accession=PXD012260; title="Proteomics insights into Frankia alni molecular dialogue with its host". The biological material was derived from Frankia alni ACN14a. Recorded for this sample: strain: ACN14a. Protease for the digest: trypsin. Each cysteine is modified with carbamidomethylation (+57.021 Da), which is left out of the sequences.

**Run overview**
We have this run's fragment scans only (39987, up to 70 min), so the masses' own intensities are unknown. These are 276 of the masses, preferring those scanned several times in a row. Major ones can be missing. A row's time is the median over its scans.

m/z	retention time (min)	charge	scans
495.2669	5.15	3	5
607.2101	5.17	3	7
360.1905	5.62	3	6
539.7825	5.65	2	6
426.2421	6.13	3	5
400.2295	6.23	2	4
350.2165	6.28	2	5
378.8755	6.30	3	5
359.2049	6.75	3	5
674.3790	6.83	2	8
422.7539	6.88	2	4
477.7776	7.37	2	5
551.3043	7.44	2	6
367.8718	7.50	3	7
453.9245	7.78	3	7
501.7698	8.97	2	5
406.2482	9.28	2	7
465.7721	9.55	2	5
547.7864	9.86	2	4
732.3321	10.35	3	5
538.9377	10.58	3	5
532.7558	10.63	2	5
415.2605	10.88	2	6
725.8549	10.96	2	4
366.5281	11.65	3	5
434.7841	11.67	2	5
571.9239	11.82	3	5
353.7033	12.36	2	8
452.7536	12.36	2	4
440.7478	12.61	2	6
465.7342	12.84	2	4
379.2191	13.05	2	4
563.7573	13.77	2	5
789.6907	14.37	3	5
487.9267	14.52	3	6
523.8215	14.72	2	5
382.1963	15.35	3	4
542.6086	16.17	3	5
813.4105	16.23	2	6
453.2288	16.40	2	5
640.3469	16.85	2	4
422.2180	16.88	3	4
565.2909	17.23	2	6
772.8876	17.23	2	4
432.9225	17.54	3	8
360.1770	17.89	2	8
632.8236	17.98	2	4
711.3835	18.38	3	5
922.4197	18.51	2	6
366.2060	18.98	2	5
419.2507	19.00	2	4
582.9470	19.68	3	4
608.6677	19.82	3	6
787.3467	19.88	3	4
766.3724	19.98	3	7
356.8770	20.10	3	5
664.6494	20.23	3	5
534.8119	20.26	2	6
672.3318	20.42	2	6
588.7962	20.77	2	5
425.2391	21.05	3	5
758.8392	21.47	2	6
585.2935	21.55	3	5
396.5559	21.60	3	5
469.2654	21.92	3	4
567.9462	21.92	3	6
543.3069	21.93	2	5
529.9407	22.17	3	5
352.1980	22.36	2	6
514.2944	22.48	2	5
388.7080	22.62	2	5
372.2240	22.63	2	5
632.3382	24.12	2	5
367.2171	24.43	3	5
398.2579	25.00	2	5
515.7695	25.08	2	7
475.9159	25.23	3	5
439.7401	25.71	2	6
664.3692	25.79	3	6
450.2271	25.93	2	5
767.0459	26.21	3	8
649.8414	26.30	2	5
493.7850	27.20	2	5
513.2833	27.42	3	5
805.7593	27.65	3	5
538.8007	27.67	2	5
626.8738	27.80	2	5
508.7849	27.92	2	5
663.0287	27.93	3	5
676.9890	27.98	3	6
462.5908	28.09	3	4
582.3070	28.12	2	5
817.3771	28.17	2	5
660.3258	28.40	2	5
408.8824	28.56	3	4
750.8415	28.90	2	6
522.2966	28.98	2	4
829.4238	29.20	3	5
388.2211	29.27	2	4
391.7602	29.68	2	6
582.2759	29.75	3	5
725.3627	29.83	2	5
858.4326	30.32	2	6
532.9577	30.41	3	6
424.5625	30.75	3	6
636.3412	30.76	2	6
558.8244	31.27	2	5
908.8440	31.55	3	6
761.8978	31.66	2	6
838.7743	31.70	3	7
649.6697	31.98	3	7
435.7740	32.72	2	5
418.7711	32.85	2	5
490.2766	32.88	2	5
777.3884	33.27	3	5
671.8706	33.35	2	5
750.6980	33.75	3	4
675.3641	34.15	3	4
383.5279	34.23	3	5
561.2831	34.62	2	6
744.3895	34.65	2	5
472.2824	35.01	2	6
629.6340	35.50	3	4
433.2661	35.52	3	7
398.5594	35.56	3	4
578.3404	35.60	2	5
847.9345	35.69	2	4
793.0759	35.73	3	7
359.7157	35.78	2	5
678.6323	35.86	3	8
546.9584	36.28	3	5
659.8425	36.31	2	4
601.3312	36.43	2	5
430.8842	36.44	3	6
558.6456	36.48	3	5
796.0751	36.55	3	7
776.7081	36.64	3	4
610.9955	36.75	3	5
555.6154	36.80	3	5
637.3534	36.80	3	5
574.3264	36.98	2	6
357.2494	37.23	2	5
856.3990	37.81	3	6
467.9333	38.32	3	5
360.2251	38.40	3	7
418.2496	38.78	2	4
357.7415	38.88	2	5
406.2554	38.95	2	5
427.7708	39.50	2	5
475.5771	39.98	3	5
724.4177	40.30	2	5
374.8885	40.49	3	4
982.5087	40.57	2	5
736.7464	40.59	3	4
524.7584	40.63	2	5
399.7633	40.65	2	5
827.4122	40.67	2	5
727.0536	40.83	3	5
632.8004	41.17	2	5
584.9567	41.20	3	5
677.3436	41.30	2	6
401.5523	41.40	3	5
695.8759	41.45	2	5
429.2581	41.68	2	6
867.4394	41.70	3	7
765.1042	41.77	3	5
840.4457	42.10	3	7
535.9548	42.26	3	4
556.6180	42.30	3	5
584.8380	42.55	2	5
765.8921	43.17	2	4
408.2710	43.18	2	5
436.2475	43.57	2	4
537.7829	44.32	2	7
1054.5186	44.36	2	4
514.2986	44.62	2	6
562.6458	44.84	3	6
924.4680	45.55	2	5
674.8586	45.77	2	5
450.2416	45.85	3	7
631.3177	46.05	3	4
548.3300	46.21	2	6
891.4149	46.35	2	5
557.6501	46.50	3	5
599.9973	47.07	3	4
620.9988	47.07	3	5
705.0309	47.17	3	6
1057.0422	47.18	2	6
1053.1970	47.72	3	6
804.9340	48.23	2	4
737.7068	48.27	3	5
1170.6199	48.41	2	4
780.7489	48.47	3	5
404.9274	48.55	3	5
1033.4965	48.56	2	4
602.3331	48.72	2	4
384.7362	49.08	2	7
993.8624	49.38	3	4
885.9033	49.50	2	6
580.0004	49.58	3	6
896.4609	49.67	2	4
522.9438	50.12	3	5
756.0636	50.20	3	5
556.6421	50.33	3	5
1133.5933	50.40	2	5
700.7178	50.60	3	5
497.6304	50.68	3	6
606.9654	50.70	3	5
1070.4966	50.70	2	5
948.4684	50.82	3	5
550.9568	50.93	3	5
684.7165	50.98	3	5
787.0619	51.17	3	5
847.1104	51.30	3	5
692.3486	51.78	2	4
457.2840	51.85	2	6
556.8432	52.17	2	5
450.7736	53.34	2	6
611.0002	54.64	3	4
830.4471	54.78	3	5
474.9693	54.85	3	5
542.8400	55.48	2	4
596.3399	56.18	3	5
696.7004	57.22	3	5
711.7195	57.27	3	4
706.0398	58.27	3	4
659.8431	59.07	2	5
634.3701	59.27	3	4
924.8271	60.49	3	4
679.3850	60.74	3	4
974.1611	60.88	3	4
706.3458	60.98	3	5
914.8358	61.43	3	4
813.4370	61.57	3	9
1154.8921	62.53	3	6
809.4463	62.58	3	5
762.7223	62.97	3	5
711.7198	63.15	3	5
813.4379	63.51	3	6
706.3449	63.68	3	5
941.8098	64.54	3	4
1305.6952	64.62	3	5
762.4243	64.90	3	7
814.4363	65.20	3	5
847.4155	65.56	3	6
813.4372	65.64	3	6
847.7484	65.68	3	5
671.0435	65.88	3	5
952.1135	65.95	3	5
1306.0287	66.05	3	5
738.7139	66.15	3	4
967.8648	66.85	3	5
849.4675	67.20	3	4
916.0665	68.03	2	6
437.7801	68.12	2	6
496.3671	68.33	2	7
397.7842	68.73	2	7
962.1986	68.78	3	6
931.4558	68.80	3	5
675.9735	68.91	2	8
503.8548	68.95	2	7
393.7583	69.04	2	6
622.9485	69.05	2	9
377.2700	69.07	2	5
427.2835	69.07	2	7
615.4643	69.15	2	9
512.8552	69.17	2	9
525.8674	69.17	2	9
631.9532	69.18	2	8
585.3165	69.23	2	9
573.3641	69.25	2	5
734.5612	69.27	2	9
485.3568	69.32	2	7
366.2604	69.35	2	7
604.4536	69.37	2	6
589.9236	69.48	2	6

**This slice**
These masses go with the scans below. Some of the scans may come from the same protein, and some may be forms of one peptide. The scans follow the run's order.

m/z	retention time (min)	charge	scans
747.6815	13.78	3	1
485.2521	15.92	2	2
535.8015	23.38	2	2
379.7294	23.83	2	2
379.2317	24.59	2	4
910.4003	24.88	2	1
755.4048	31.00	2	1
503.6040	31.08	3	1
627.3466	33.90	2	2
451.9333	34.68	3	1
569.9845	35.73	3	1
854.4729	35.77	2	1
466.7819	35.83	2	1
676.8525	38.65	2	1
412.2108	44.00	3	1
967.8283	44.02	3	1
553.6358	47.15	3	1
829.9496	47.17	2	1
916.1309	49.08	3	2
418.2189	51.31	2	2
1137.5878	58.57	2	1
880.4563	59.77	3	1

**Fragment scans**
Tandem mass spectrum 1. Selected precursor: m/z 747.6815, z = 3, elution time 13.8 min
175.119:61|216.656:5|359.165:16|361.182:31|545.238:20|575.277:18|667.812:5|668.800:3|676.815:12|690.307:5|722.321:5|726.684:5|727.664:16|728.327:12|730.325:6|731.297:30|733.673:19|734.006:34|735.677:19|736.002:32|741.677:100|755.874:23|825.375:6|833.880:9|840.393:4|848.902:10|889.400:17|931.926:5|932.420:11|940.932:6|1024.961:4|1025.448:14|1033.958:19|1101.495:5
What each peak is: 175.119 [y1 +R] | 361.182 [y3 +AD] | 575.277 [y5 +VD] | 690.307 [y6 +D] | 889.400 [y8 +QA] | 1101.495 [y10 +PD] | 755.874 [y13++ +RPR] | 848.902 [y15++ +AD] | 359.165 [b3 +RSD] | 545.238 [b5 +AD] | 731.297 [b7 +AD] | 676.815 [b12++] | 833.880 [b15++ +QAD] | 940.932 [b17++ +VD] | 1033.958 [b19++ +AD] | 840.393 [y15-NH3++] | 667.812 [b12-H2O++] | 825.375 [b15-NH3++] | 931.926 [b17-H2O++] | 932.420 [b17-NH3++] | 1024.961 [b19-H2O++] | 1025.448 [b19-NH3++] | 741.677 [precursor-H2O+++]
Putative peptide: RSDADADRPRPDQADVDADR
How sure: probable, 90%
Could also be: none

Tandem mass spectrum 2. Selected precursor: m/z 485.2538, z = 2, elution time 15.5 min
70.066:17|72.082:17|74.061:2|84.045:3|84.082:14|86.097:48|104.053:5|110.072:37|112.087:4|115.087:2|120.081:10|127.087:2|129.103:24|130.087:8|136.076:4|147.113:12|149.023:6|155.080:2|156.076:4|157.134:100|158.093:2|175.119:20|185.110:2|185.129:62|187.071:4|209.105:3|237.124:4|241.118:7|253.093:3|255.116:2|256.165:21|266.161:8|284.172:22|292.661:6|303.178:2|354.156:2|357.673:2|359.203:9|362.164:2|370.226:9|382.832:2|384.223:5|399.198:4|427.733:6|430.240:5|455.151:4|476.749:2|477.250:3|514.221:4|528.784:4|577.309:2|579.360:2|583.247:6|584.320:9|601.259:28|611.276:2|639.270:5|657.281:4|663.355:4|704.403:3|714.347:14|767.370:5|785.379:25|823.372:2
What each peak is: 147.113 [y1 +K] | 284.172 [y2 +H] | 399.198 [y3 +D] | 514.221 [y4 +D] | 601.259 [y5 +S] | 714.347 [y6 +I] | 357.673 [y6++] | 785.379 [y7 +A] | 185.129 [b2 +AL] | 256.165 [b3 +A] | 129.103 [y1-H2O] | 130.087 [y1-NH3] | 266.161 [y2-H2O] | 583.247 [y5-H2O] | 767.370 [y7-H2O] | 157.134 [a2] | 253.093 [int. DH] | 455.151 [int. SDDH] | 84.082 [Imm-K-NH3] | 86.097 [Imm-L/I] | 110.072 [Imm-H]
Putative peptide: ALAISDDHK
How sure: secure, 99%
Could also be: none

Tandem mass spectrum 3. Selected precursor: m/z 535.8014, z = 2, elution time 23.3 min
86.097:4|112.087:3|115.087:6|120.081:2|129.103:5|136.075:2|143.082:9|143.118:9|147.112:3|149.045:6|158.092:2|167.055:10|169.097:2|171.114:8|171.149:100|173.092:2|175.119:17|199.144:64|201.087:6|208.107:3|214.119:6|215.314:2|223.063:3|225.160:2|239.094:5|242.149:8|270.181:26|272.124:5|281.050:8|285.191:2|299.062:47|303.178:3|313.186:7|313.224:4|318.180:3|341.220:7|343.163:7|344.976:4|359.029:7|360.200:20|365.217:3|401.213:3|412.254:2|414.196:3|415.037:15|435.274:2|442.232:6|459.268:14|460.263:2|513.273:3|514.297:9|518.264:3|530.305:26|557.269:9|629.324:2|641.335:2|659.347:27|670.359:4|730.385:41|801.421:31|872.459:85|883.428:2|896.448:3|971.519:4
What each peak is: 175.119 [y1 +R] | 303.178 [y3 +GA] | 360.200 [y4 +G] | 459.268 [y5 +V] | 530.305 [y6 +A] | 659.347 [y7 +E] | 730.385 [y8 +A] | 801.421 [y9 +A] | 401.213 [y9++] | 872.459 [y10 +A] | 971.519 [y11 +V] | 199.144 [b2 +VV] | 270.181 [b3 +A] | 341.220 [b4 +A] | 412.254 [b5 +A] | 158.092 [y1-NH3] | 513.273 [y6-NH3] | 641.335 [y7-H2O] | 171.149 [a2] | 313.224 [a4] | 115.087 [int. AA-CO] | 143.082 [int. AA] | 143.118 [int. VA-CO] | 171.114 [int. VA] | 173.092 [int. AE-CO] | 201.087 [int. AE] | 214.119 [int. AAA] | 242.149 [int. VAA] | 272.124 [int. AAE] | 313.186 [int. VAAA] | 343.163 [int. AAAE] | 112.087 [Imm-R-NH3]
Putative peptide: VVAAAEAVGGAR
How sure: secure, 99%
Could also be: none

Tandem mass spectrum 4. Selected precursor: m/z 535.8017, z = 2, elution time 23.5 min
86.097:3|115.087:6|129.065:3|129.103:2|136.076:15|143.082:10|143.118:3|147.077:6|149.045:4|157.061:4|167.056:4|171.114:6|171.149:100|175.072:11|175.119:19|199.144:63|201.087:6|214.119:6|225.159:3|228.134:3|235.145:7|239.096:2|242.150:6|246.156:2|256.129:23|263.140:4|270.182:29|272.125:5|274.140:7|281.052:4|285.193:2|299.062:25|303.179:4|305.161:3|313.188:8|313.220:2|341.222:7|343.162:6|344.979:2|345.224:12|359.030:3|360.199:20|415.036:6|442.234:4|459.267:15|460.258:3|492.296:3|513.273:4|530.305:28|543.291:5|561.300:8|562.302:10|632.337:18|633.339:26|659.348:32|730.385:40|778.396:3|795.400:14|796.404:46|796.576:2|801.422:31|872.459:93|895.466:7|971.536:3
Same precursor as scan 3 and at about the same time. Shared peaks include scan 3's y4, y5, y6, y7, y8, y9, y10 and y11.
What each peak is: 175.119 [y1 +R] | 246.156 [y2 +A] | 303.179 [y3 +G] | 360.199 [y4 +G] | 459.267 [y5 +V] | 530.305 [y6 +A] | 659.348 [y7 +E] | 730.385 [y8 +A] | 801.422 [y9 +A] | 872.459 [y10 +A] | 971.536 [y11 +V] | 199.144 [b2 +VV] | 270.182 [b3 +A] | 341.222 [b4 +A] | 171.149 [a2] | 115.087 [int. AA-CO] | 129.065 [int. GA] | 143.082 [int. AA] | 143.118 [int. VA-CO] | 171.114 [int. VA] | 201.087 [int. AE] | 214.119 [int. AAA] | 228.134 [int. AVG] | 242.150 [int. VAA] | 272.125 [int. AAE] | 313.188 [int. VAAA] | 343.162 [int. AAAE]
Putative peptide: VVAAAEAVGGAR
How sure: secure, 99%
Could also be: none
Another precursor seems to contribute: SSVYATDVAR, charge 2, m/z 534.77; its peaks: 175.072 [b2] | 274.140 [b3] | 345.224 [y3] | 561.300 [y5] | 632.337 [y6] | 795.400 [y7]

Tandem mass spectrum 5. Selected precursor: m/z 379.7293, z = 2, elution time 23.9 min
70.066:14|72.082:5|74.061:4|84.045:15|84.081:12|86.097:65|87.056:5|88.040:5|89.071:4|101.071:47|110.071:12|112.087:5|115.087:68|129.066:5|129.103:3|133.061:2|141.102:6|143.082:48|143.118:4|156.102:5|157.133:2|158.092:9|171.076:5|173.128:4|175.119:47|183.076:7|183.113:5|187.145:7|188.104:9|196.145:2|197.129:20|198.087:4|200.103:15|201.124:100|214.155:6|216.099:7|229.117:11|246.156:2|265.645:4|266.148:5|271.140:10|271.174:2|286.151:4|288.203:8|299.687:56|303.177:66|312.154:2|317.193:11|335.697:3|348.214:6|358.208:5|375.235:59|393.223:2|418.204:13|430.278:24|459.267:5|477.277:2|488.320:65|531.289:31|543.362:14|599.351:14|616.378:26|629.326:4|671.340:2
What each peak is: 175.119 [y1 +R] | 288.203 [y2 +L] | 375.235 [y3 +S] | 488.320 [y4 +I] | 616.378 [y5 +Q] | 143.082 [b2 +AA] | 271.140 [b3 +Q] | 158.092 [y1-NH3] | 271.174 [y2-NH3] | 358.208 [y3-NH3] | 599.351 [y5-NH3] | 299.687 [y5-H2O++] | 335.697 [y6-NH3++] | 115.087 [a2] | 173.128 [int. IS-CO] | 183.113 [int. IS-H2O] | 200.103 [int. AQ] | 201.124 [int. IS] | 84.045 [Imm-Q-NH3] | 86.097 [Imm-L/I] | 101.071 [Imm-Q] | 112.087 [Imm-R-NH3]
Putative peptide: AAQISLR
How sure: probable, 95%
Could also be: none

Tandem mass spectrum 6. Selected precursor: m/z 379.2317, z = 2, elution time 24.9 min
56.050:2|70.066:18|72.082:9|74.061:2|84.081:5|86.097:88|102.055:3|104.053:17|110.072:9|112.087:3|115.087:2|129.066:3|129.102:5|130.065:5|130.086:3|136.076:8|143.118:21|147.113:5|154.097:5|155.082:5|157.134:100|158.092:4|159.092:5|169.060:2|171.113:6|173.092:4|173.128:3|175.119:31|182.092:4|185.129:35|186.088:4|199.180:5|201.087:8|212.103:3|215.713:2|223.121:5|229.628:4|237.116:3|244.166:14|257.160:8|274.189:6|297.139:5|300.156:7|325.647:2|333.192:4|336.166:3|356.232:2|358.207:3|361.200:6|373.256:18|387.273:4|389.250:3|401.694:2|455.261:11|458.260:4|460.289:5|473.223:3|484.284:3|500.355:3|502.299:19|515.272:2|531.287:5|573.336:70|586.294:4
What each peak is: 175.119 [y1 +R] | 274.189 [y2 +V] | 373.256 [y3 +V] | 502.299 [y4 +E] | 573.336 [y5 +A] | 185.129 [b2 +AL] | 158.092 [y1-NH3] | 257.160 [y2-NH3] | 356.232 [y3-NH3] | 157.134 [a2] | 173.092 [int. AE-CO] | 201.087 [int. AE] | 300.156 [int. AEV] | 72.082 [Imm-V] | 86.097 [Imm-L/I] | 102.055 [Imm-E] | 112.087 [Imm-R-NH3]
Putative peptide: ALAEVVR
How sure: secure, 99%
Could also be: none

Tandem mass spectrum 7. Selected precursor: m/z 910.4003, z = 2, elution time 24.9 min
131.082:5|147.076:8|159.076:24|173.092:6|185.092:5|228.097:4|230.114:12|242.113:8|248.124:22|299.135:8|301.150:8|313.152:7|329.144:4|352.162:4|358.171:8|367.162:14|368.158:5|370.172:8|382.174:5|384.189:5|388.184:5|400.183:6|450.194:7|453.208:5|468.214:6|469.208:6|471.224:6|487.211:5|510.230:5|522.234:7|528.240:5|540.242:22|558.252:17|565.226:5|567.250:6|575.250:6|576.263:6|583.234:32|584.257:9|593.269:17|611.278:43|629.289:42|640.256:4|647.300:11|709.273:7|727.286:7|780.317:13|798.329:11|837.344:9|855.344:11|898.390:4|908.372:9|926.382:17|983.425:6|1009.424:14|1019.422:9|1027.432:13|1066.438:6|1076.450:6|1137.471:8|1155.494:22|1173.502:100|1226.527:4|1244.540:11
What each peak is: 147.076 [y2 +GA] | 248.124 [y3 +T] | 1019.422 [y12] | 1076.450 [y13 +G] | 1173.502 [y14 +P] | 1244.540 [y15 +A] | 159.076 [b2 +GT] | 576.263 [b7] | 647.300 [b8 +A] | 230.114 [y3-H2O] | 301.150 [y4-H2O] | 358.171 [y5-H2O] | 1155.494 [y14-H2O] | 1226.527 [y15-H2O] | 242.113 [b3-H2O] | 299.135 [b4-H2O] | 487.211 [b6-H2O] | 558.252 [b7-H2O] | 629.289 [b8-H2O] | 131.082 [a2] | 173.092 [int. TA] | 367.162 [int. PGPD] | 583.234 [int. PGPDTD]
Putative peptide: GTTGSTAAPGPDTDGSAGATGA
How sure: probable, 90%
Could also be: none

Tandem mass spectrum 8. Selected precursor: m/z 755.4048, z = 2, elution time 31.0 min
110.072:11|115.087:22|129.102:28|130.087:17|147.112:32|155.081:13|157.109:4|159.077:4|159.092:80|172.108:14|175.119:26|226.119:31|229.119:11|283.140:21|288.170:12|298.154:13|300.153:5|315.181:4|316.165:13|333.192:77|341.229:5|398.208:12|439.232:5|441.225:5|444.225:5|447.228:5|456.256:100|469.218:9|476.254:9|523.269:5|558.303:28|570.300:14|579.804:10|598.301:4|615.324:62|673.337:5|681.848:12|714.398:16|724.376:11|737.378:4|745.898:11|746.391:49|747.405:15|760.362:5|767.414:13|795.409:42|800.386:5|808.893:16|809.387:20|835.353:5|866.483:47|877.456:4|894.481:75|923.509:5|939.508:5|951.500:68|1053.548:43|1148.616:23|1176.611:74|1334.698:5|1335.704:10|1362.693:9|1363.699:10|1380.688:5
What each peak is: 147.112 [y1 +K] | 333.192 [y2 +W] | 558.303 [y4 +PQ] | 615.324 [y5 +G] | 714.398 [y6 +V] | 939.508 [y9 +PGA] | 1053.548 [y11 +GG] | 341.229 [b3 +RAL] | 456.256 [b4 +D] | 570.300 [b6 +GG] | 724.376 [b8 +PG] | 795.409 [b9 +A] | 398.208 [b9++] | 894.481 [b10 +V] | 951.500 [b11 +G] | 476.254 [b11++] | 1176.611 [b13 +PQ] | 1362.693 [b14 +W] | 681.848 [b14++] | 129.102 [y1-H2O] | 130.087 [y1-NH3] | 315.181 [y2-H2O] | 316.165 [y2-NH3] | 444.225 [y3-NH3] | 598.301 [y5-NH3] | 439.232 [b4-NH3] | 877.456 [b10-NH3] | 579.804 [b13-H2O++] | 673.337 [b14-NH3++] | 767.414 [a9] | 866.483 [a10] | 923.509 [a11] | 1148.616 [a13] | 1334.698 [a14] | 745.898 [precursor-H2O++] | 746.391 [precursor-NH3++] | 155.081 [int. GP] | 226.119 [int. PQ] | 229.119 [int. LD] | 283.140 [int. GPQ] | 300.153 [int. ALD] | 469.218 [int. GPQW] | 159.092 [Imm-W] | 1335.704 [a14 M+1] | 1363.699 [b14 M+1]
Putative peptide: RALDGGPGAVGPQWK picked at isotope +1
How sure: secure, 99%
Could also be: none

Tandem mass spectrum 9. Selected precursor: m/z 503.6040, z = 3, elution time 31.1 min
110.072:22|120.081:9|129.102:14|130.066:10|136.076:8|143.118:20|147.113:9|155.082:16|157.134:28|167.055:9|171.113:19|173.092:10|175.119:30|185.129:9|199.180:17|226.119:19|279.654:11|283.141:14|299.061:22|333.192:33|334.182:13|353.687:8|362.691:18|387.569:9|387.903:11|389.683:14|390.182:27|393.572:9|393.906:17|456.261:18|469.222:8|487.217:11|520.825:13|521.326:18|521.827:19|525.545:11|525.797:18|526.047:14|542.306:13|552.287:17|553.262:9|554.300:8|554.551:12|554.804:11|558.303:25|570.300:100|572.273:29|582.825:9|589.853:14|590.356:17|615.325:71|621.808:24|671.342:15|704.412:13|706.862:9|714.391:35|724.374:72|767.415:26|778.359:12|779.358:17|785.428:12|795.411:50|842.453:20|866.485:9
What each peak is: 147.113 [y1 +K] | 333.192 [y2 +W] | 558.303 [y4 +PQ] | 279.654 [y4++] | 615.325 [y5 +G] | 714.391 [y6 +V] | 785.428 [y7 +A] | 842.453 [y8 +G] | 456.261 [b4] | 570.300 [b6 +GG] | 334.182 [b7++ +P] | 724.374 [b8 +G] | 362.691 [b8++] | 795.411 [b9 +A] | 129.102 [y1-H2O] | 552.287 [b6-H2O] | 353.687 [b8-H2O++] | 542.306 [a6] | 767.415 [a9] | 143.118 [int. AV-CO] | 155.082 [int. GP] | 157.134 [int. AL-CO] | 171.113 [int. AV] | 185.129 [int. AL] | 226.119 [int. PQ] | 283.141 [int. GPQ] | 469.222 [int. GPQW]
Putative peptide: RALDGGPGAVGPQWK
How sure: secure, 99%
Could also be: none

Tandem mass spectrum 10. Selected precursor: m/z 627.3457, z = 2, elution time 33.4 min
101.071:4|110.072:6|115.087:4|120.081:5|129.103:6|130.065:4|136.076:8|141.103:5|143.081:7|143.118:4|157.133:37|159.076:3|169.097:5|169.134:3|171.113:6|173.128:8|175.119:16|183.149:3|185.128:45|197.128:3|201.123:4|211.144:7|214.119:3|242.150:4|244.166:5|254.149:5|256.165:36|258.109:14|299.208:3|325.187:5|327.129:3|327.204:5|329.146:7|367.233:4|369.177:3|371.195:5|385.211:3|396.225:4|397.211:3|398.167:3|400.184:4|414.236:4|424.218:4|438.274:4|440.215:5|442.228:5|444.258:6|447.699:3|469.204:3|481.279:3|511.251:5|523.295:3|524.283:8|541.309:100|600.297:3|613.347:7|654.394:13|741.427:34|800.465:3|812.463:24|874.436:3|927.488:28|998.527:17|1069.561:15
What each peak is: 175.119 [y1 +R] | 444.258 [y4 +PAT] | 541.309 [y5 +P] | 654.394 [y6 +L] | 741.427 [y7 +S] | 812.463 [y8 +A] | 927.488 [y9 +D] | 998.527 [y10 +A] | 1069.561 [y11 +A] | 185.128 [b2 +AL] | 256.165 [b3 +A] | 327.204 [b4 +A] | 442.228 [b5 +D] | 600.297 [b7 +AS] | 523.295 [y5-H2O] | 524.283 [y5-NH3] | 424.218 [b5-H2O] | 157.133 [a2] | 299.208 [a4] | 414.236 [a5] | 115.087 [int. AA-CO] | 141.103 [int. PA-CO] | 143.081 [int. AA] | 159.076 [int. AS] | 169.097 [int. PA] | 173.128 [int. SL-CO] | 183.149 [int. LP-CO] | 201.123 [int. SL] | 211.144 [int. LP] | 258.109 [int. AAD] | 329.146 [int. AADA] | 371.195 [int. LAAD]
Putative peptide: ALAADASLPPATR
How sure: secure, 99%
Could also be: none

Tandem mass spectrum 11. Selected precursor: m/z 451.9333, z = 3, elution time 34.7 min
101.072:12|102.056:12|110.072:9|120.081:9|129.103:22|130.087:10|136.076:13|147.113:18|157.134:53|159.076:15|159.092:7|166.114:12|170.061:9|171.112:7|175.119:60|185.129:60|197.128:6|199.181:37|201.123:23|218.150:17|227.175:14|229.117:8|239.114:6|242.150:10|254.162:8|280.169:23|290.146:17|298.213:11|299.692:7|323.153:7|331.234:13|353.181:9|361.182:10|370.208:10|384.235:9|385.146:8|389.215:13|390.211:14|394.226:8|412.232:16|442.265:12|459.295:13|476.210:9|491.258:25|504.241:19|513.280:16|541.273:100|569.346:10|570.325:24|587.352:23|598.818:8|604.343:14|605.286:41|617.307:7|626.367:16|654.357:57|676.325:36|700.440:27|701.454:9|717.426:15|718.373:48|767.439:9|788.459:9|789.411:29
What each peak is: 147.113 [y1 +K] | 218.150 [y2 +A] | 331.234 [y3 +I] | 459.295 [y4 +Q] | 587.352 [y5 +Q] | 700.440 [y6 +L] | 254.162 [b2 +RP] | 412.232 [b4 +SA] | 541.273 [b5 +E] | 654.357 [b6 +I] | 767.439 [b7 +L] | 604.343 [b11++] | 129.103 [y1-H2O] | 130.087 [y1-NH3] | 201.123 [y2-NH3] | 442.265 [y4-NH3] | 570.325 [y5-NH3] | 394.226 [b4-H2O] | 384.235 [a4] | 513.280 [a5] | 626.367 [a6] | 370.208 [int. LQQ] | 101.072 [Imm-Q] | 102.056 [Imm-E]
Putative peptide: RPSAEILQQIAK
How sure: secure, 99%
Could also be: none
Another precursor seems to contribute: LLSIDGER, charge 2, m/z 451.75; its peaks: 175.119 [y1] | 227.175 [b2] | 361.182 [y3] | 476.210 [y4] | 676.325 [y6] | 789.411 [y7]

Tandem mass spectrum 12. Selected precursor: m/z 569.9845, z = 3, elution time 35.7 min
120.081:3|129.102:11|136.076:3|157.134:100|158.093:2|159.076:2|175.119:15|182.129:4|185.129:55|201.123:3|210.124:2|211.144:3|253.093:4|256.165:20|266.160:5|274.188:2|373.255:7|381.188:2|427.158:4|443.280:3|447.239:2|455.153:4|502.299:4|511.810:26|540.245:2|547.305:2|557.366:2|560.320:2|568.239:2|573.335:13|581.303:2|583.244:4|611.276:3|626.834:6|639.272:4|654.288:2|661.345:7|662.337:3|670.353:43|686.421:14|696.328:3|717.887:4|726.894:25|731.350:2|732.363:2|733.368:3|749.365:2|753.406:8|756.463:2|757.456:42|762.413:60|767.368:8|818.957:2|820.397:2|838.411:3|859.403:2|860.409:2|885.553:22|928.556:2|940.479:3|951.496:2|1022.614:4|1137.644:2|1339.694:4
Relative to scan 2, this peptide measures about 738.44 Da heavier. Recurring here: scan 2's b2 and b3. Moved by the same mass, divided by the ion's charge: scan 2's y1 to 885.553 (y8 here), y2 to 1022.614 (y9 here), y3 to 1137.644 (y10 here), y5 to 1339.694 (y12 here), y6++ to 726.894 (y13++ here).
What each peak is: 175.119 [y1 +R] | 274.188 [y2 +V] | 373.255 [y3 +V] | 502.299 [y4 +E] | 573.335 [y5 +A] | 686.421 [y6 +L] | 757.456 [y7 +A] | 885.553 [y8 +K] | 443.280 [y8++] | 1022.614 [y9 +H] | 511.810 [y9++] | 1137.644 [y10 +D] | 626.834 [y11++ +D] | 1339.694 [y12 +S] | 670.353 [y12++] | 726.894 [y13++ +I] | 762.413 [y14++ +A] | 818.957 [y15++ +L] | 185.129 [b2 +AL] | 256.165 [b3 +A] | 951.496 [b9] | 717.887 [b14++] | 158.093 [y1-NH3] | 560.320 [y10-H2O++] | 661.345 [y12-H2O++] | 753.406 [y14-H2O++] | 157.134 [a2] | 201.123 [int. IS] | 253.093 [int. DH] | 266.160 [int. HK] | 381.188 [int. DHK] | 455.153 [int. SDDH]
Putative peptide: ALAISDDHKALAEVVR
How sure: secure, 99%
Could also be: none

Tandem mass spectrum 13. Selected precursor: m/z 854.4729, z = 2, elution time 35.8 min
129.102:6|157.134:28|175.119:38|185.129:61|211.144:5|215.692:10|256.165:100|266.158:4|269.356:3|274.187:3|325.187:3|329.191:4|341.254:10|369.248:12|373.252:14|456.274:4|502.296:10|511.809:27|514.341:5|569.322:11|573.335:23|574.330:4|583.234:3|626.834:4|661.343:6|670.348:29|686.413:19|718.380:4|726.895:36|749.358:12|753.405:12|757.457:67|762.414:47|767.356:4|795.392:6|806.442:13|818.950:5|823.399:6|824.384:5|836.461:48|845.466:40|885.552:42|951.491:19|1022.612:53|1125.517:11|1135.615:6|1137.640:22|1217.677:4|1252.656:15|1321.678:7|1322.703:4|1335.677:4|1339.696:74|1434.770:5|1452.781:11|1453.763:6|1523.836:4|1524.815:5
Same neutral mass as scan 12, at another charge and at about the same time. Recurring here: that scan's y9++, y10, y11++, y12, y12++, y13++, y14++ and y15++.
What each peak is: 175.119 [y1 +R] | 274.187 [y2 +V] | 373.252 [y3 +V] | 502.296 [y4 +E] | 573.335 [y5 +A] | 686.413 [y6 +L] | 757.457 [y7 +A] | 885.552 [y8 +K] | 1022.612 [y9 +H] | 511.809 [y9++] | 1137.640 [y10 +D] | 569.322 [y10++] | 1252.656 [y11 +D] | 626.834 [y11++] | 1339.696 [y12 +S] | 670.348 [y12++] | 1452.781 [y13 +I] | 726.895 [y13++] | 1523.836 [y14 +A] | 762.414 [y14++] | 818.950 [y15++ +L] | 185.129 [b2 +AL] | 256.165 [b3 +A] | 369.248 [b4 +I] | 456.274 [b5 +S] | 823.399 [b8 +DDH] | 951.491 [b9 +K] | 1135.615 [b11 +AL] | 1335.677 [b13 +AE] | 1434.770 [b14 +V] | 1321.678 [y12-H2O] | 661.343 [y12-H2O++] | 718.380 [y13-NH3++] | 753.405 [y14-H2O++] | 157.134 [a2] | 341.254 [a4] | 845.466 [precursor-H2O++]
Putative peptide: ALAISDDHKALAEVVR
How sure: secure, 99%
Could also be: none

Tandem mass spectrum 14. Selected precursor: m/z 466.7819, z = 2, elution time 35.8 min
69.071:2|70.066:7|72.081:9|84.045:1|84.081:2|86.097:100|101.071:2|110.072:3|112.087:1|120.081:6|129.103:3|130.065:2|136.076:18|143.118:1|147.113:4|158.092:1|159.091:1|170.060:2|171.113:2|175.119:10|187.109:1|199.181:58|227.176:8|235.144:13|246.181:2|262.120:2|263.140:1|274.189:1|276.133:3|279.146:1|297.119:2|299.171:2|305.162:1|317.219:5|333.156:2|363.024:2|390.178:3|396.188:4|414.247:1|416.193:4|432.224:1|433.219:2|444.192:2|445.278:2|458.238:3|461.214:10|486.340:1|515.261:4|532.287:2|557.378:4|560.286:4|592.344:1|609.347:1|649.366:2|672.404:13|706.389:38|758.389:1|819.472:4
What each peak is: 147.113 [y1 +K] | 246.181 [y2 +V] | 317.219 [y3 +A] | 445.278 [y4 +Q] | 592.344 [y5 +F] | 649.366 [y6 +G] | 706.389 [y7 +G] | 819.472 [y8 +I] | 227.176 [b2 +II] | 129.103 [y1-H2O] | 199.181 [a2] | 143.118 [int. IG-CO] | 171.113 [int. IG] | 262.120 [int. GGF] | 276.133 [int. FQ] | 299.171 [int. QAV] | 333.156 [int. GFQ] | 390.178 [int. GGFQ] | 72.081 [Imm-V] | 84.045 [Imm-Q-NH3] | 84.081 [Imm-K-NH3] | 86.097 [Imm-L/I] | 101.071 [Imm-Q] | 120.081 [Imm-F]
Putative peptide: IIGGFQAVK
How sure: secure, 99%
Could also be: none

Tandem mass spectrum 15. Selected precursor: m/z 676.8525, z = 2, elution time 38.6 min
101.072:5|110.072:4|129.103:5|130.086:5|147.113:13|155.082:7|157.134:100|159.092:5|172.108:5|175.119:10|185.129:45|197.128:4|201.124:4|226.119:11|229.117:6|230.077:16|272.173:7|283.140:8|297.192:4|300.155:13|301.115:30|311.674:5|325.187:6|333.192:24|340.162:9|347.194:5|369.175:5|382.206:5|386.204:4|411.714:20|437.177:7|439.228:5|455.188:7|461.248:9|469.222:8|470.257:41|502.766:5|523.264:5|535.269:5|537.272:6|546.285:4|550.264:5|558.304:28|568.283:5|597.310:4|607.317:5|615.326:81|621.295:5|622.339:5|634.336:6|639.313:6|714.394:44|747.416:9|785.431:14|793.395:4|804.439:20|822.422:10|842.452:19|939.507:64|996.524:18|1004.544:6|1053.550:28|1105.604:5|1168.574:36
Against scan 9, this peptide measures about 156.10 Da lighter. Recurring here: that scan's y1, y2, y4, y5, y6, y7 and y8. Shifted by that mass: scan 9's b4 to 300.155 (b3 here), b9 to 639.313 (b8 here).
What each peak is: 147.113 [y1 +K] | 333.192 [y2 +W] | 461.248 [y3 +Q] | 558.304 [y4 +P] | 615.326 [y5 +G] | 714.394 [y6 +V] | 785.431 [y7 +A] | 842.452 [y8 +G] | 939.507 [y9 +P] | 470.257 [y9++] | 996.524 [y10 +G] | 1053.550 [y11 +G] | 1168.574 [y12 +D] | 185.129 [b2 +AL] | 300.155 [b3 +D] | 639.313 [b8] | 129.103 [y1-H2O] | 130.086 [y1-NH3] | 550.264 [b7-H2O] | 621.295 [b8-H2O] | 157.134 [a2] | 155.082 [int. GP] | 201.124 [int. LD-CO] | 226.119 [int. PQ] | 229.117 [int. LD] | 230.077 [int. DGG] | 283.140 [int. GPQ] | 325.187 [int. PGAV] | 382.206 [int. VGPQ] | 469.222 [int. GPQW] | 101.072 [Imm-Q] | 159.092 [Imm-W]
Putative peptide: ALDGGPGAVGPQWK
How sure: secure, 99%
Could also be: none

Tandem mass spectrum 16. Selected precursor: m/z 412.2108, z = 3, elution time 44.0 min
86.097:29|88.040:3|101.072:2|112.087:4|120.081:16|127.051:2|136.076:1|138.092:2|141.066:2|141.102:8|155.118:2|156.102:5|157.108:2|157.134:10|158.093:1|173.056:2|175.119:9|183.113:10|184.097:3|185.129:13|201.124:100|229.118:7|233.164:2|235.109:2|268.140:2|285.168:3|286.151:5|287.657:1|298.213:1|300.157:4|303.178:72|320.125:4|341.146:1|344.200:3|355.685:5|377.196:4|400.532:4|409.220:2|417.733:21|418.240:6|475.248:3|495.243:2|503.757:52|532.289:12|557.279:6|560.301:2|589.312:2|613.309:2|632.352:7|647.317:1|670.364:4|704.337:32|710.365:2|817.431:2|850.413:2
What each peak is: 175.119 [y1 +R] | 303.178 [y2 +Q] | 287.657 [y4++ +RD] | 344.200 [y5++ +I] | 417.733 [y6++ +F] | 475.248 [y7++ +D] | 503.757 [y8++ +G] | 560.301 [y9++ +L] | 229.118 [b2 +DL] | 157.108 [y1-H2O] | 158.093 [y1-NH3] | 285.168 [y2-H2O] | 286.151 [y2-NH3] | 557.279 [y4-NH3] | 670.364 [y5-NH3] | 495.243 [y8-NH3++] | 88.040 [a1] | 201.124 [a2] | 173.056 [int. GD] | 320.125 [int. GDF] | 532.289 [int. DFIR] | 86.097 [Imm-L/I] | 101.072 [Imm-Q] | 112.087 [Imm-R-NH3] | 120.081 [Imm-F]
Putative peptide: DLGDFIRDQR
How sure: secure, 99%
Could also be: none

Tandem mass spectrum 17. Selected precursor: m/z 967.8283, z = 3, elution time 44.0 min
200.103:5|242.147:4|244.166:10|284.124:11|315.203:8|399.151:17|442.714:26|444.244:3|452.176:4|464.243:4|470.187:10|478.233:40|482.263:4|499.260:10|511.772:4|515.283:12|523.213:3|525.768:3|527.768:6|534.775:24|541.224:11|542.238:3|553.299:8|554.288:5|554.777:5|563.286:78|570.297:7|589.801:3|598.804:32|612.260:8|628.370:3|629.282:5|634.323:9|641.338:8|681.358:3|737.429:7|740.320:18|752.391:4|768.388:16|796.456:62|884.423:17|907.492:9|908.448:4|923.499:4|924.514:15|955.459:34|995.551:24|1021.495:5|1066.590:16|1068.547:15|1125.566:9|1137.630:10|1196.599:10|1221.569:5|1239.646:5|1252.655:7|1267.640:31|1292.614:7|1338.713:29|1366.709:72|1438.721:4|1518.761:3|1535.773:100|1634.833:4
What each peak is: 244.166 [y2 +PK] | 315.203 [y3 +A] | 444.244 [y4 +E] | 515.283 [y5 +A] | 628.370 [y6 +I] | 796.456 [y8 +PA] | 924.514 [y9 +Q] | 995.551 [y10 +A] | 1066.590 [y11 +A] | 1137.630 [y12 +A] | 1252.655 [y13 +D] | 1438.721 [y15 +AD] | 1535.773 [y16 +P] | 768.388 [y16++] | 1634.833 [y17 +V] | 499.260 [b5] | 570.297 [b6 +A] | 641.338 [b7 +A] | 884.423 [b9 +QD] | 442.714 [b9++] | 955.459 [b10 +A] | 478.233 [b10++] | 1068.547 [b11 +L] | 534.775 [b11++] | 1125.566 [b12 +G] | 563.286 [b12++] | 1196.599 [b13 +A] | 598.804 [b13++] | 1267.640 [b14 +A] | 634.323 [b14++] | 1366.709 [b15 +V] | 907.492 [y9-NH3] | 525.768 [b11-H2O++] | 554.777 [b12-NH3++] | 589.801 [b13-H2O++] | 1239.646 [a14] | 1338.713 [a15] | 200.103 [int. AQ] | 284.124 [int. PAD] | 399.151 [int. PADD] | 470.187 [int. PADDA] | 482.263 [int. PAIAE] | 541.224 [int. PADDAA] | 553.299 [int. PAIAEA]
Putative peptide: RAAAEAAQDALGAAVPADDAAAQPAIAEAPK
How sure: secure, 99%
Could also be: none

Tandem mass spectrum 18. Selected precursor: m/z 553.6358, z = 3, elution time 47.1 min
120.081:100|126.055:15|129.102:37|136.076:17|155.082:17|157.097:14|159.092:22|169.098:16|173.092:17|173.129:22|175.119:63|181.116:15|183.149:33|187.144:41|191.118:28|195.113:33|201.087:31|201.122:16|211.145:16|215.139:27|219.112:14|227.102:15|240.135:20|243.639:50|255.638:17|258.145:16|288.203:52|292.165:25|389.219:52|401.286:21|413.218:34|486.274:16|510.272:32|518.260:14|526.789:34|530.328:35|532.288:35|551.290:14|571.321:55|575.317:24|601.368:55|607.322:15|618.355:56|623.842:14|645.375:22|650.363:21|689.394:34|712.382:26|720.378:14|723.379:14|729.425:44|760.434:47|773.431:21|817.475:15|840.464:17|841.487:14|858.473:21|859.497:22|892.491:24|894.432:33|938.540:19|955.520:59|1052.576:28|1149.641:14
What each peak is: 175.119 [y1 +R] | 288.203 [y2 +L] | 401.286 [y3 +L] | 530.328 [y4 +E] | 601.368 [y5 +A] | 729.425 [y6 +Q] | 858.473 [y7 +E] | 955.520 [y8 +P] | 1052.576 [y9 +P] | 526.789 [y9++] | 1149.641 [y10 +P] | 575.317 [y10++] | 623.842 [y11++ +P] | 219.112 [b2 +FA] | 413.218 [b4 +PP] | 510.272 [b5 +P] | 607.322 [b6 +P] | 840.464 [y7-H2O] | 712.382 [y13-NH3++] | 191.118 [a2] | 169.098 [int. AP] | 173.092 [int. AE-CO] | 195.113 [int. PP] | 201.087 [int. AE] | 227.102 [int. PE] | 292.165 [int. PPP] | 389.219 [int. PPPP] | 486.274 [int. PPPPP] | 518.260 [int. PPPPE] | 120.081 [Imm-F]
Putative peptide: FAPPPPPPEQAELLR
How sure: secure, 99%
Could also be: none

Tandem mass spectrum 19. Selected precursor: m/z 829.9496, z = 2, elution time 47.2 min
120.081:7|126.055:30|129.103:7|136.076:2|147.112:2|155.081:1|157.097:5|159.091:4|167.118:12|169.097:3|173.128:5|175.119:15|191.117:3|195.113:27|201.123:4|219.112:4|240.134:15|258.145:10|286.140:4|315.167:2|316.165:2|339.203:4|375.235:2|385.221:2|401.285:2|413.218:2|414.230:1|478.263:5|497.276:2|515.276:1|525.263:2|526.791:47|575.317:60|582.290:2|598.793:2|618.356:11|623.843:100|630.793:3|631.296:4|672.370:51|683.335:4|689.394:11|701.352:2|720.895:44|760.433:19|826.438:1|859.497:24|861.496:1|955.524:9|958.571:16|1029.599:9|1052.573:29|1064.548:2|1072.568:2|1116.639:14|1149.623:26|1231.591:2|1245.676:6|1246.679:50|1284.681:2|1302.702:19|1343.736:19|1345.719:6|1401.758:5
Same neutral mass as scan 18, at another charge and at about the same time. Shared peaks include scan 18's y1, y3, y8, y9, y9++, y10, y10++ and y11++.
What each peak is: 175.119 [y1 +R] | 401.285 [y3 +LL] | 955.524 [y8] | 478.263 [y8++] | 1052.573 [y9 +P] | 526.791 [y9++] | 1149.623 [y10 +P] | 575.317 [y10++] | 1246.679 [y11 +P] | 623.843 [y11++] | 1343.736 [y12 +P] | 672.370 [y12++] | 720.895 [y13++ +P] | 219.112 [b2 +FA] | 316.165 [b3 +P] | 413.218 [b4 +P] | 191.117 [a2] | 385.221 [a4] | 167.118 [int. PP-CO] | 169.097 [int. AP] | 195.113 [int. PP] | 120.081 [Imm-F]
Putative peptide: FAPPPPPPEQAELLR
How sure: secure, 99%
Could also be: none
Another precursor seems to contribute: GVTVGESAVVAAGSVVTR, charge 2, m/z 829.96; its peaks: 157.097 [b2] | 258.145 [b3] | 375.235 [y3] | 618.356 [y6] | 689.394 [y7] | 760.433 [y8] | 859.497 [y9] | 958.571 [y10] | 1029.599 [y11] | 1116.639 [y12] | 1245.676 [y13] | 1284.681 [b15] | 1302.702 [y14]

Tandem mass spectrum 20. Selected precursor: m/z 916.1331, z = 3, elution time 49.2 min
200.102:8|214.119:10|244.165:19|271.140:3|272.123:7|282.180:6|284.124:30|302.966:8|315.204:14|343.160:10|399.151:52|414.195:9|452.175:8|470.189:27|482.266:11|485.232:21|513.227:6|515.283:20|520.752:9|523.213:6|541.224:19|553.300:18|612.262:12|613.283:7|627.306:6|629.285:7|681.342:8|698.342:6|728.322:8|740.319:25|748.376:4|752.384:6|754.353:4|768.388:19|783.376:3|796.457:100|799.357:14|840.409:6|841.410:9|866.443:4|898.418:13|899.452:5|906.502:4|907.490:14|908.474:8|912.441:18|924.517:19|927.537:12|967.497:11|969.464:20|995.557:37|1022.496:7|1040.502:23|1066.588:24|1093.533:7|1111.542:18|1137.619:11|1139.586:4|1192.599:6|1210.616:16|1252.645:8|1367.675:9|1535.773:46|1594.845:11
What each peak is: 244.165 [y2 +PK] | 315.204 [y3 +A] | 515.283 [y5 +AE] | 796.457 [y8 +PAI] | 924.517 [y9 +Q] | 995.557 [y10 +A] | 1066.588 [y11 +A] | 1137.619 [y12 +A] | 1252.645 [y13 +D] | 1367.675 [y14 +D] | 1535.773 [y16 +PA] | 768.388 [y16++] | 214.119 [b3 +AAA] | 343.160 [b4 +E] | 414.195 [b5 +A] | 485.232 [b6 +A] | 728.322 [b8 +QD] | 799.357 [b9 +A] | 912.441 [b10 +L] | 969.464 [b11 +G] | 1040.502 [b12 +A] | 1111.542 [b13 +A] | 1210.616 [b14 +V] | 906.502 [y9-H2O] | 907.490 [y9-NH3] | 908.474 [y20-H2O++] | 1022.496 [b12-H2O] | 1093.533 [b13-H2O] | 1192.599 [b14-H2O] | 200.102 [int. AQ] | 271.140 [int. AAQ] | 272.123 [int. AAE] | 282.180 [int. PAI] | 284.124 [int. PAD] | 399.151 [int. PADD] | 470.189 [int. PADDA] | 541.224 [int. PADDAA] | 553.300 [int. PAIAEA]
Putative peptide: AAAEAAQDALGAAVPADDAAAQPAIAEAPK picked at isotope +1
How sure: secure, 99%
Could also be: none

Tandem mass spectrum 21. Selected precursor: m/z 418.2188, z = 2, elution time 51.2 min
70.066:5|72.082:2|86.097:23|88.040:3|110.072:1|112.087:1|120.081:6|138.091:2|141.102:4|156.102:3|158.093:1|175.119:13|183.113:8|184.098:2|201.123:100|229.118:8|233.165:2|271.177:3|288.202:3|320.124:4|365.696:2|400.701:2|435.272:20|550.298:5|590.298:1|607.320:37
What each peak is: 175.119 [y1 +R] | 288.202 [y2 +I] | 435.272 [y3 +F] | 550.298 [y4 +D] | 607.320 [y5 +G] | 229.118 [b2 +DL] | 158.093 [y1-NH3] | 271.177 [y2-NH3] | 590.298 [y5-NH3] | 88.040 [a1] | 201.123 [a2] | 320.124 [int. GDF] | 86.097 [Imm-L/I] | 112.087 [Imm-R-NH3] | 120.081 [Imm-F]
Putative peptide: DLGDFIR
How sure: secure, 99%
Could also be: none

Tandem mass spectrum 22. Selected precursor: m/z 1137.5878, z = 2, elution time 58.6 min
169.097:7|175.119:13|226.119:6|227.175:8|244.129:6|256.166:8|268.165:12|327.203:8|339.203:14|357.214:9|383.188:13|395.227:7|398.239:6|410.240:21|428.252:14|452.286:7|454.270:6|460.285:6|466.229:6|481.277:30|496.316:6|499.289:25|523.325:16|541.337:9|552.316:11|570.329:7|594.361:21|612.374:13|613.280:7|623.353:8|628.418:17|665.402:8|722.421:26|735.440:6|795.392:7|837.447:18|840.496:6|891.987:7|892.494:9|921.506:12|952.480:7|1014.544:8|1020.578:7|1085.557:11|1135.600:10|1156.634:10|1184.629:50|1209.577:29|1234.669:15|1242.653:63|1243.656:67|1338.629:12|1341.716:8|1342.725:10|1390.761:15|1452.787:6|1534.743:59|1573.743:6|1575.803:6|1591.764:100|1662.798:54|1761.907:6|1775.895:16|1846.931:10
What each peak is: 175.119 [y1 +R] | 460.285 [y4 +ALT] | 623.353 [y5 +Y] | 722.421 [y6 +V] | 837.447 [y7 +D] | 952.480 [y8 +D] | 1209.577 [y11 +GAE] | 1338.629 [y12 +E] | 1534.743 [y14 +PV] | 1591.764 [y15 +G] | 1662.798 [y16 +A] | 1775.895 [y17 +L] | 1846.931 [y18 +A] | 244.129 [b3 +AAT] | 357.214 [b4 +L] | 428.252 [b5 +A] | 499.289 [b6 +A] | 612.374 [b7 +L] | 1573.743 [y15-H2O] | 226.119 [b3-H2O] | 339.203 [b4-H2O] | 410.240 [b5-H2O] | 481.277 [b6-H2O] | 594.361 [b7-H2O] | 665.402 [b8-H2O] | 256.166 [int. LAA] | 327.203 [int. AALA]
Putative peptide: AATLAALAGPVEGAEDDVYALTR
How sure: secure, 99%
Could also be: none

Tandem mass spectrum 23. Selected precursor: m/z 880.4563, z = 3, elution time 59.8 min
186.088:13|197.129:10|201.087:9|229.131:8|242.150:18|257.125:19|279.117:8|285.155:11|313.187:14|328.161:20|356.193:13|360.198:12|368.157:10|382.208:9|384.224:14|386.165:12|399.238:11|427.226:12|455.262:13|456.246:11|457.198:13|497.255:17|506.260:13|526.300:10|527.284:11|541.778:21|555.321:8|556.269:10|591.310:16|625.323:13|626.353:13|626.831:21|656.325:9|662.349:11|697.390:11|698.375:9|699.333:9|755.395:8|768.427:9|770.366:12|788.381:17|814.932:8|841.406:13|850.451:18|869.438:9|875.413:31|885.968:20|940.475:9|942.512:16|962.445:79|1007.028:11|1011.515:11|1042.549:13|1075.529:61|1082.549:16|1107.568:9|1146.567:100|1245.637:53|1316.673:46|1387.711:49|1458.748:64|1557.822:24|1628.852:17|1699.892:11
What each peak is: 360.198 [y3 +NAR] | 497.255 [y4 +H] | 625.323 [y5 +Q] | 788.381 [y6 +Y] | 875.413 [y7 +S] | 962.445 [y8 +S] | 1075.529 [y9 +L] | 1146.567 [y10 +A] | 1245.637 [y11 +V] | 1316.673 [y12 +A] | 1387.711 [y13 +A] | 1458.748 [y14 +A] | 1557.822 [y15 +V] | 1628.852 [y16 +A] | 814.932 [y16++] | 1699.892 [y17 +A] | 850.451 [y17++] | 885.968 [y18++ +A] | 942.512 [y19++ +L] | 1007.028 [y20++ +E] | 1042.549 [y21++ +A] | 242.150 [b3 +VAA] | 356.193 [b5 +GG] | 427.226 [b6 +A] | 556.269 [b7 +E] | 869.438 [b10 +AEL] | 940.475 [b11 +A] | 1011.515 [b12 +A] | 1082.549 [b13 +A] | 229.131 [y2-NH3] | 399.238 [a6] | 186.088 [int. NA] | 201.087 [int. AE] | 257.125 [int. AAGG] | 313.187 [int. AAAV]
Putative peptide: VAAGGAEAELAAAVAAAVALSSYQHNAR
How sure: secure, 99%
Could also be: none

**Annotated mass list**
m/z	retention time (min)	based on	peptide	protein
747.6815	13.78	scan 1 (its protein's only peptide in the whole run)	RSDADADRPRPDQADVDADR	Uncharacterized protein (Q0RHM3) (rests on one peptide)
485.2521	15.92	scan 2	ALAISDDHK	Acyl-CoA dehydrogenase (Q0RIP9)
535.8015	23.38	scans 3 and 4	VVAAAEAVGGAR	Acyl-CoA dehydrogenase (Q0RIP9)
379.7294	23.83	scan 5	AAQISLR	DNA-binding protein (Partial match) (Q0RS43)
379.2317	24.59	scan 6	ALAEVVR	Acyl-CoA dehydrogenase (Q0RIP9)
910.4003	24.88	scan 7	GTTGSTAAPGPDTDGSAGATGA	DNA-binding protein (Partial match) (Q0RS43)
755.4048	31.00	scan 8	RALDGGPGAVGPQWK picked at isotope +1	Acyl-CoA dehydrogenase (Q0RIP9)
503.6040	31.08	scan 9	RALDGGPGAVGPQWK	Acyl-CoA dehydrogenase (Q0RIP9)
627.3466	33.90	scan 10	ALAADASLPPATR	TIGR03089 family protein (Q0RRD5)
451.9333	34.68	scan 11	RPSAEILQQIAK	DNA-binding protein (Partial match) (Q0RS43)
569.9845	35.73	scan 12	ALAISDDHKALAEVVR	Acyl-CoA dehydrogenase (Q0RIP9)
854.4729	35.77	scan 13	ALAISDDHKALAEVVR	Acyl-CoA dehydrogenase (Q0RIP9)
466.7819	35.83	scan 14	IIGGFQAVK	Acyl-CoA dehydrogenase (Q0RIP9)
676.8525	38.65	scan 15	ALDGGPGAVGPQWK	Acyl-CoA dehydrogenase (Q0RIP9)
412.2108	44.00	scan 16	DLGDFIRDQR	DNA-binding protein (Partial match) (Q0RS43)
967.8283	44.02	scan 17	RAAAEAAQDALGAAVPADDAAAQPAIAEAPK	DNA-binding protein (Partial match) (Q0RS43)
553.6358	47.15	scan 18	FAPPPPPPEQAELLR	TIGR03089 family protein (Q0RRD5)
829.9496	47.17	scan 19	FAPPPPPPEQAELLR	TIGR03089 family protein (Q0RRD5)
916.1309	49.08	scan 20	AAAEAAQDALGAAVPADDAAAQPAIAEAPK picked at isotope +1	DNA-binding protein (Partial match) (Q0RS43)
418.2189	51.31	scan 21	DLGDFIR	DNA-binding protein (Partial match) (Q0RS43)
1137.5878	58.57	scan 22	AATLAALAGPVEGAEDDVYALTR	Acyl-CoA dehydrogenase (Q0RIP9)
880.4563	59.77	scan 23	VAAGGAEAELAAAVAAAVALSSYQHNAR	Acyl-CoA dehydrogenase (Q0RIP9)

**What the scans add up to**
- Scans 2, 3, 4, 6, 8, 9, 12, 13, 14, 15, 22 and 23: 9 peptides of Acyl-CoA dehydrogenase (FRAAL3976, Q0RIP9). These scans cover residues 47-62, 76-90, 258-269, 288-296, 319-346 and 370-392 of its 764 residues.
- Scans 5, 7, 11, 16, 17, 20 and 21: 7 peptides of DNA-binding protein (Partial match) (FRAAL0956, Q0RS43). These scans cover residues 8-17, 19-25, 47-58, 196-226 and 307-328 of its 328 residues.
- Scans 10, 18 and 19: 2 peptides of TIGR03089 family protein (FRAAL1224, Q0RRD5). These scans cover residues 126-138 and 193-207 of its 313 residues.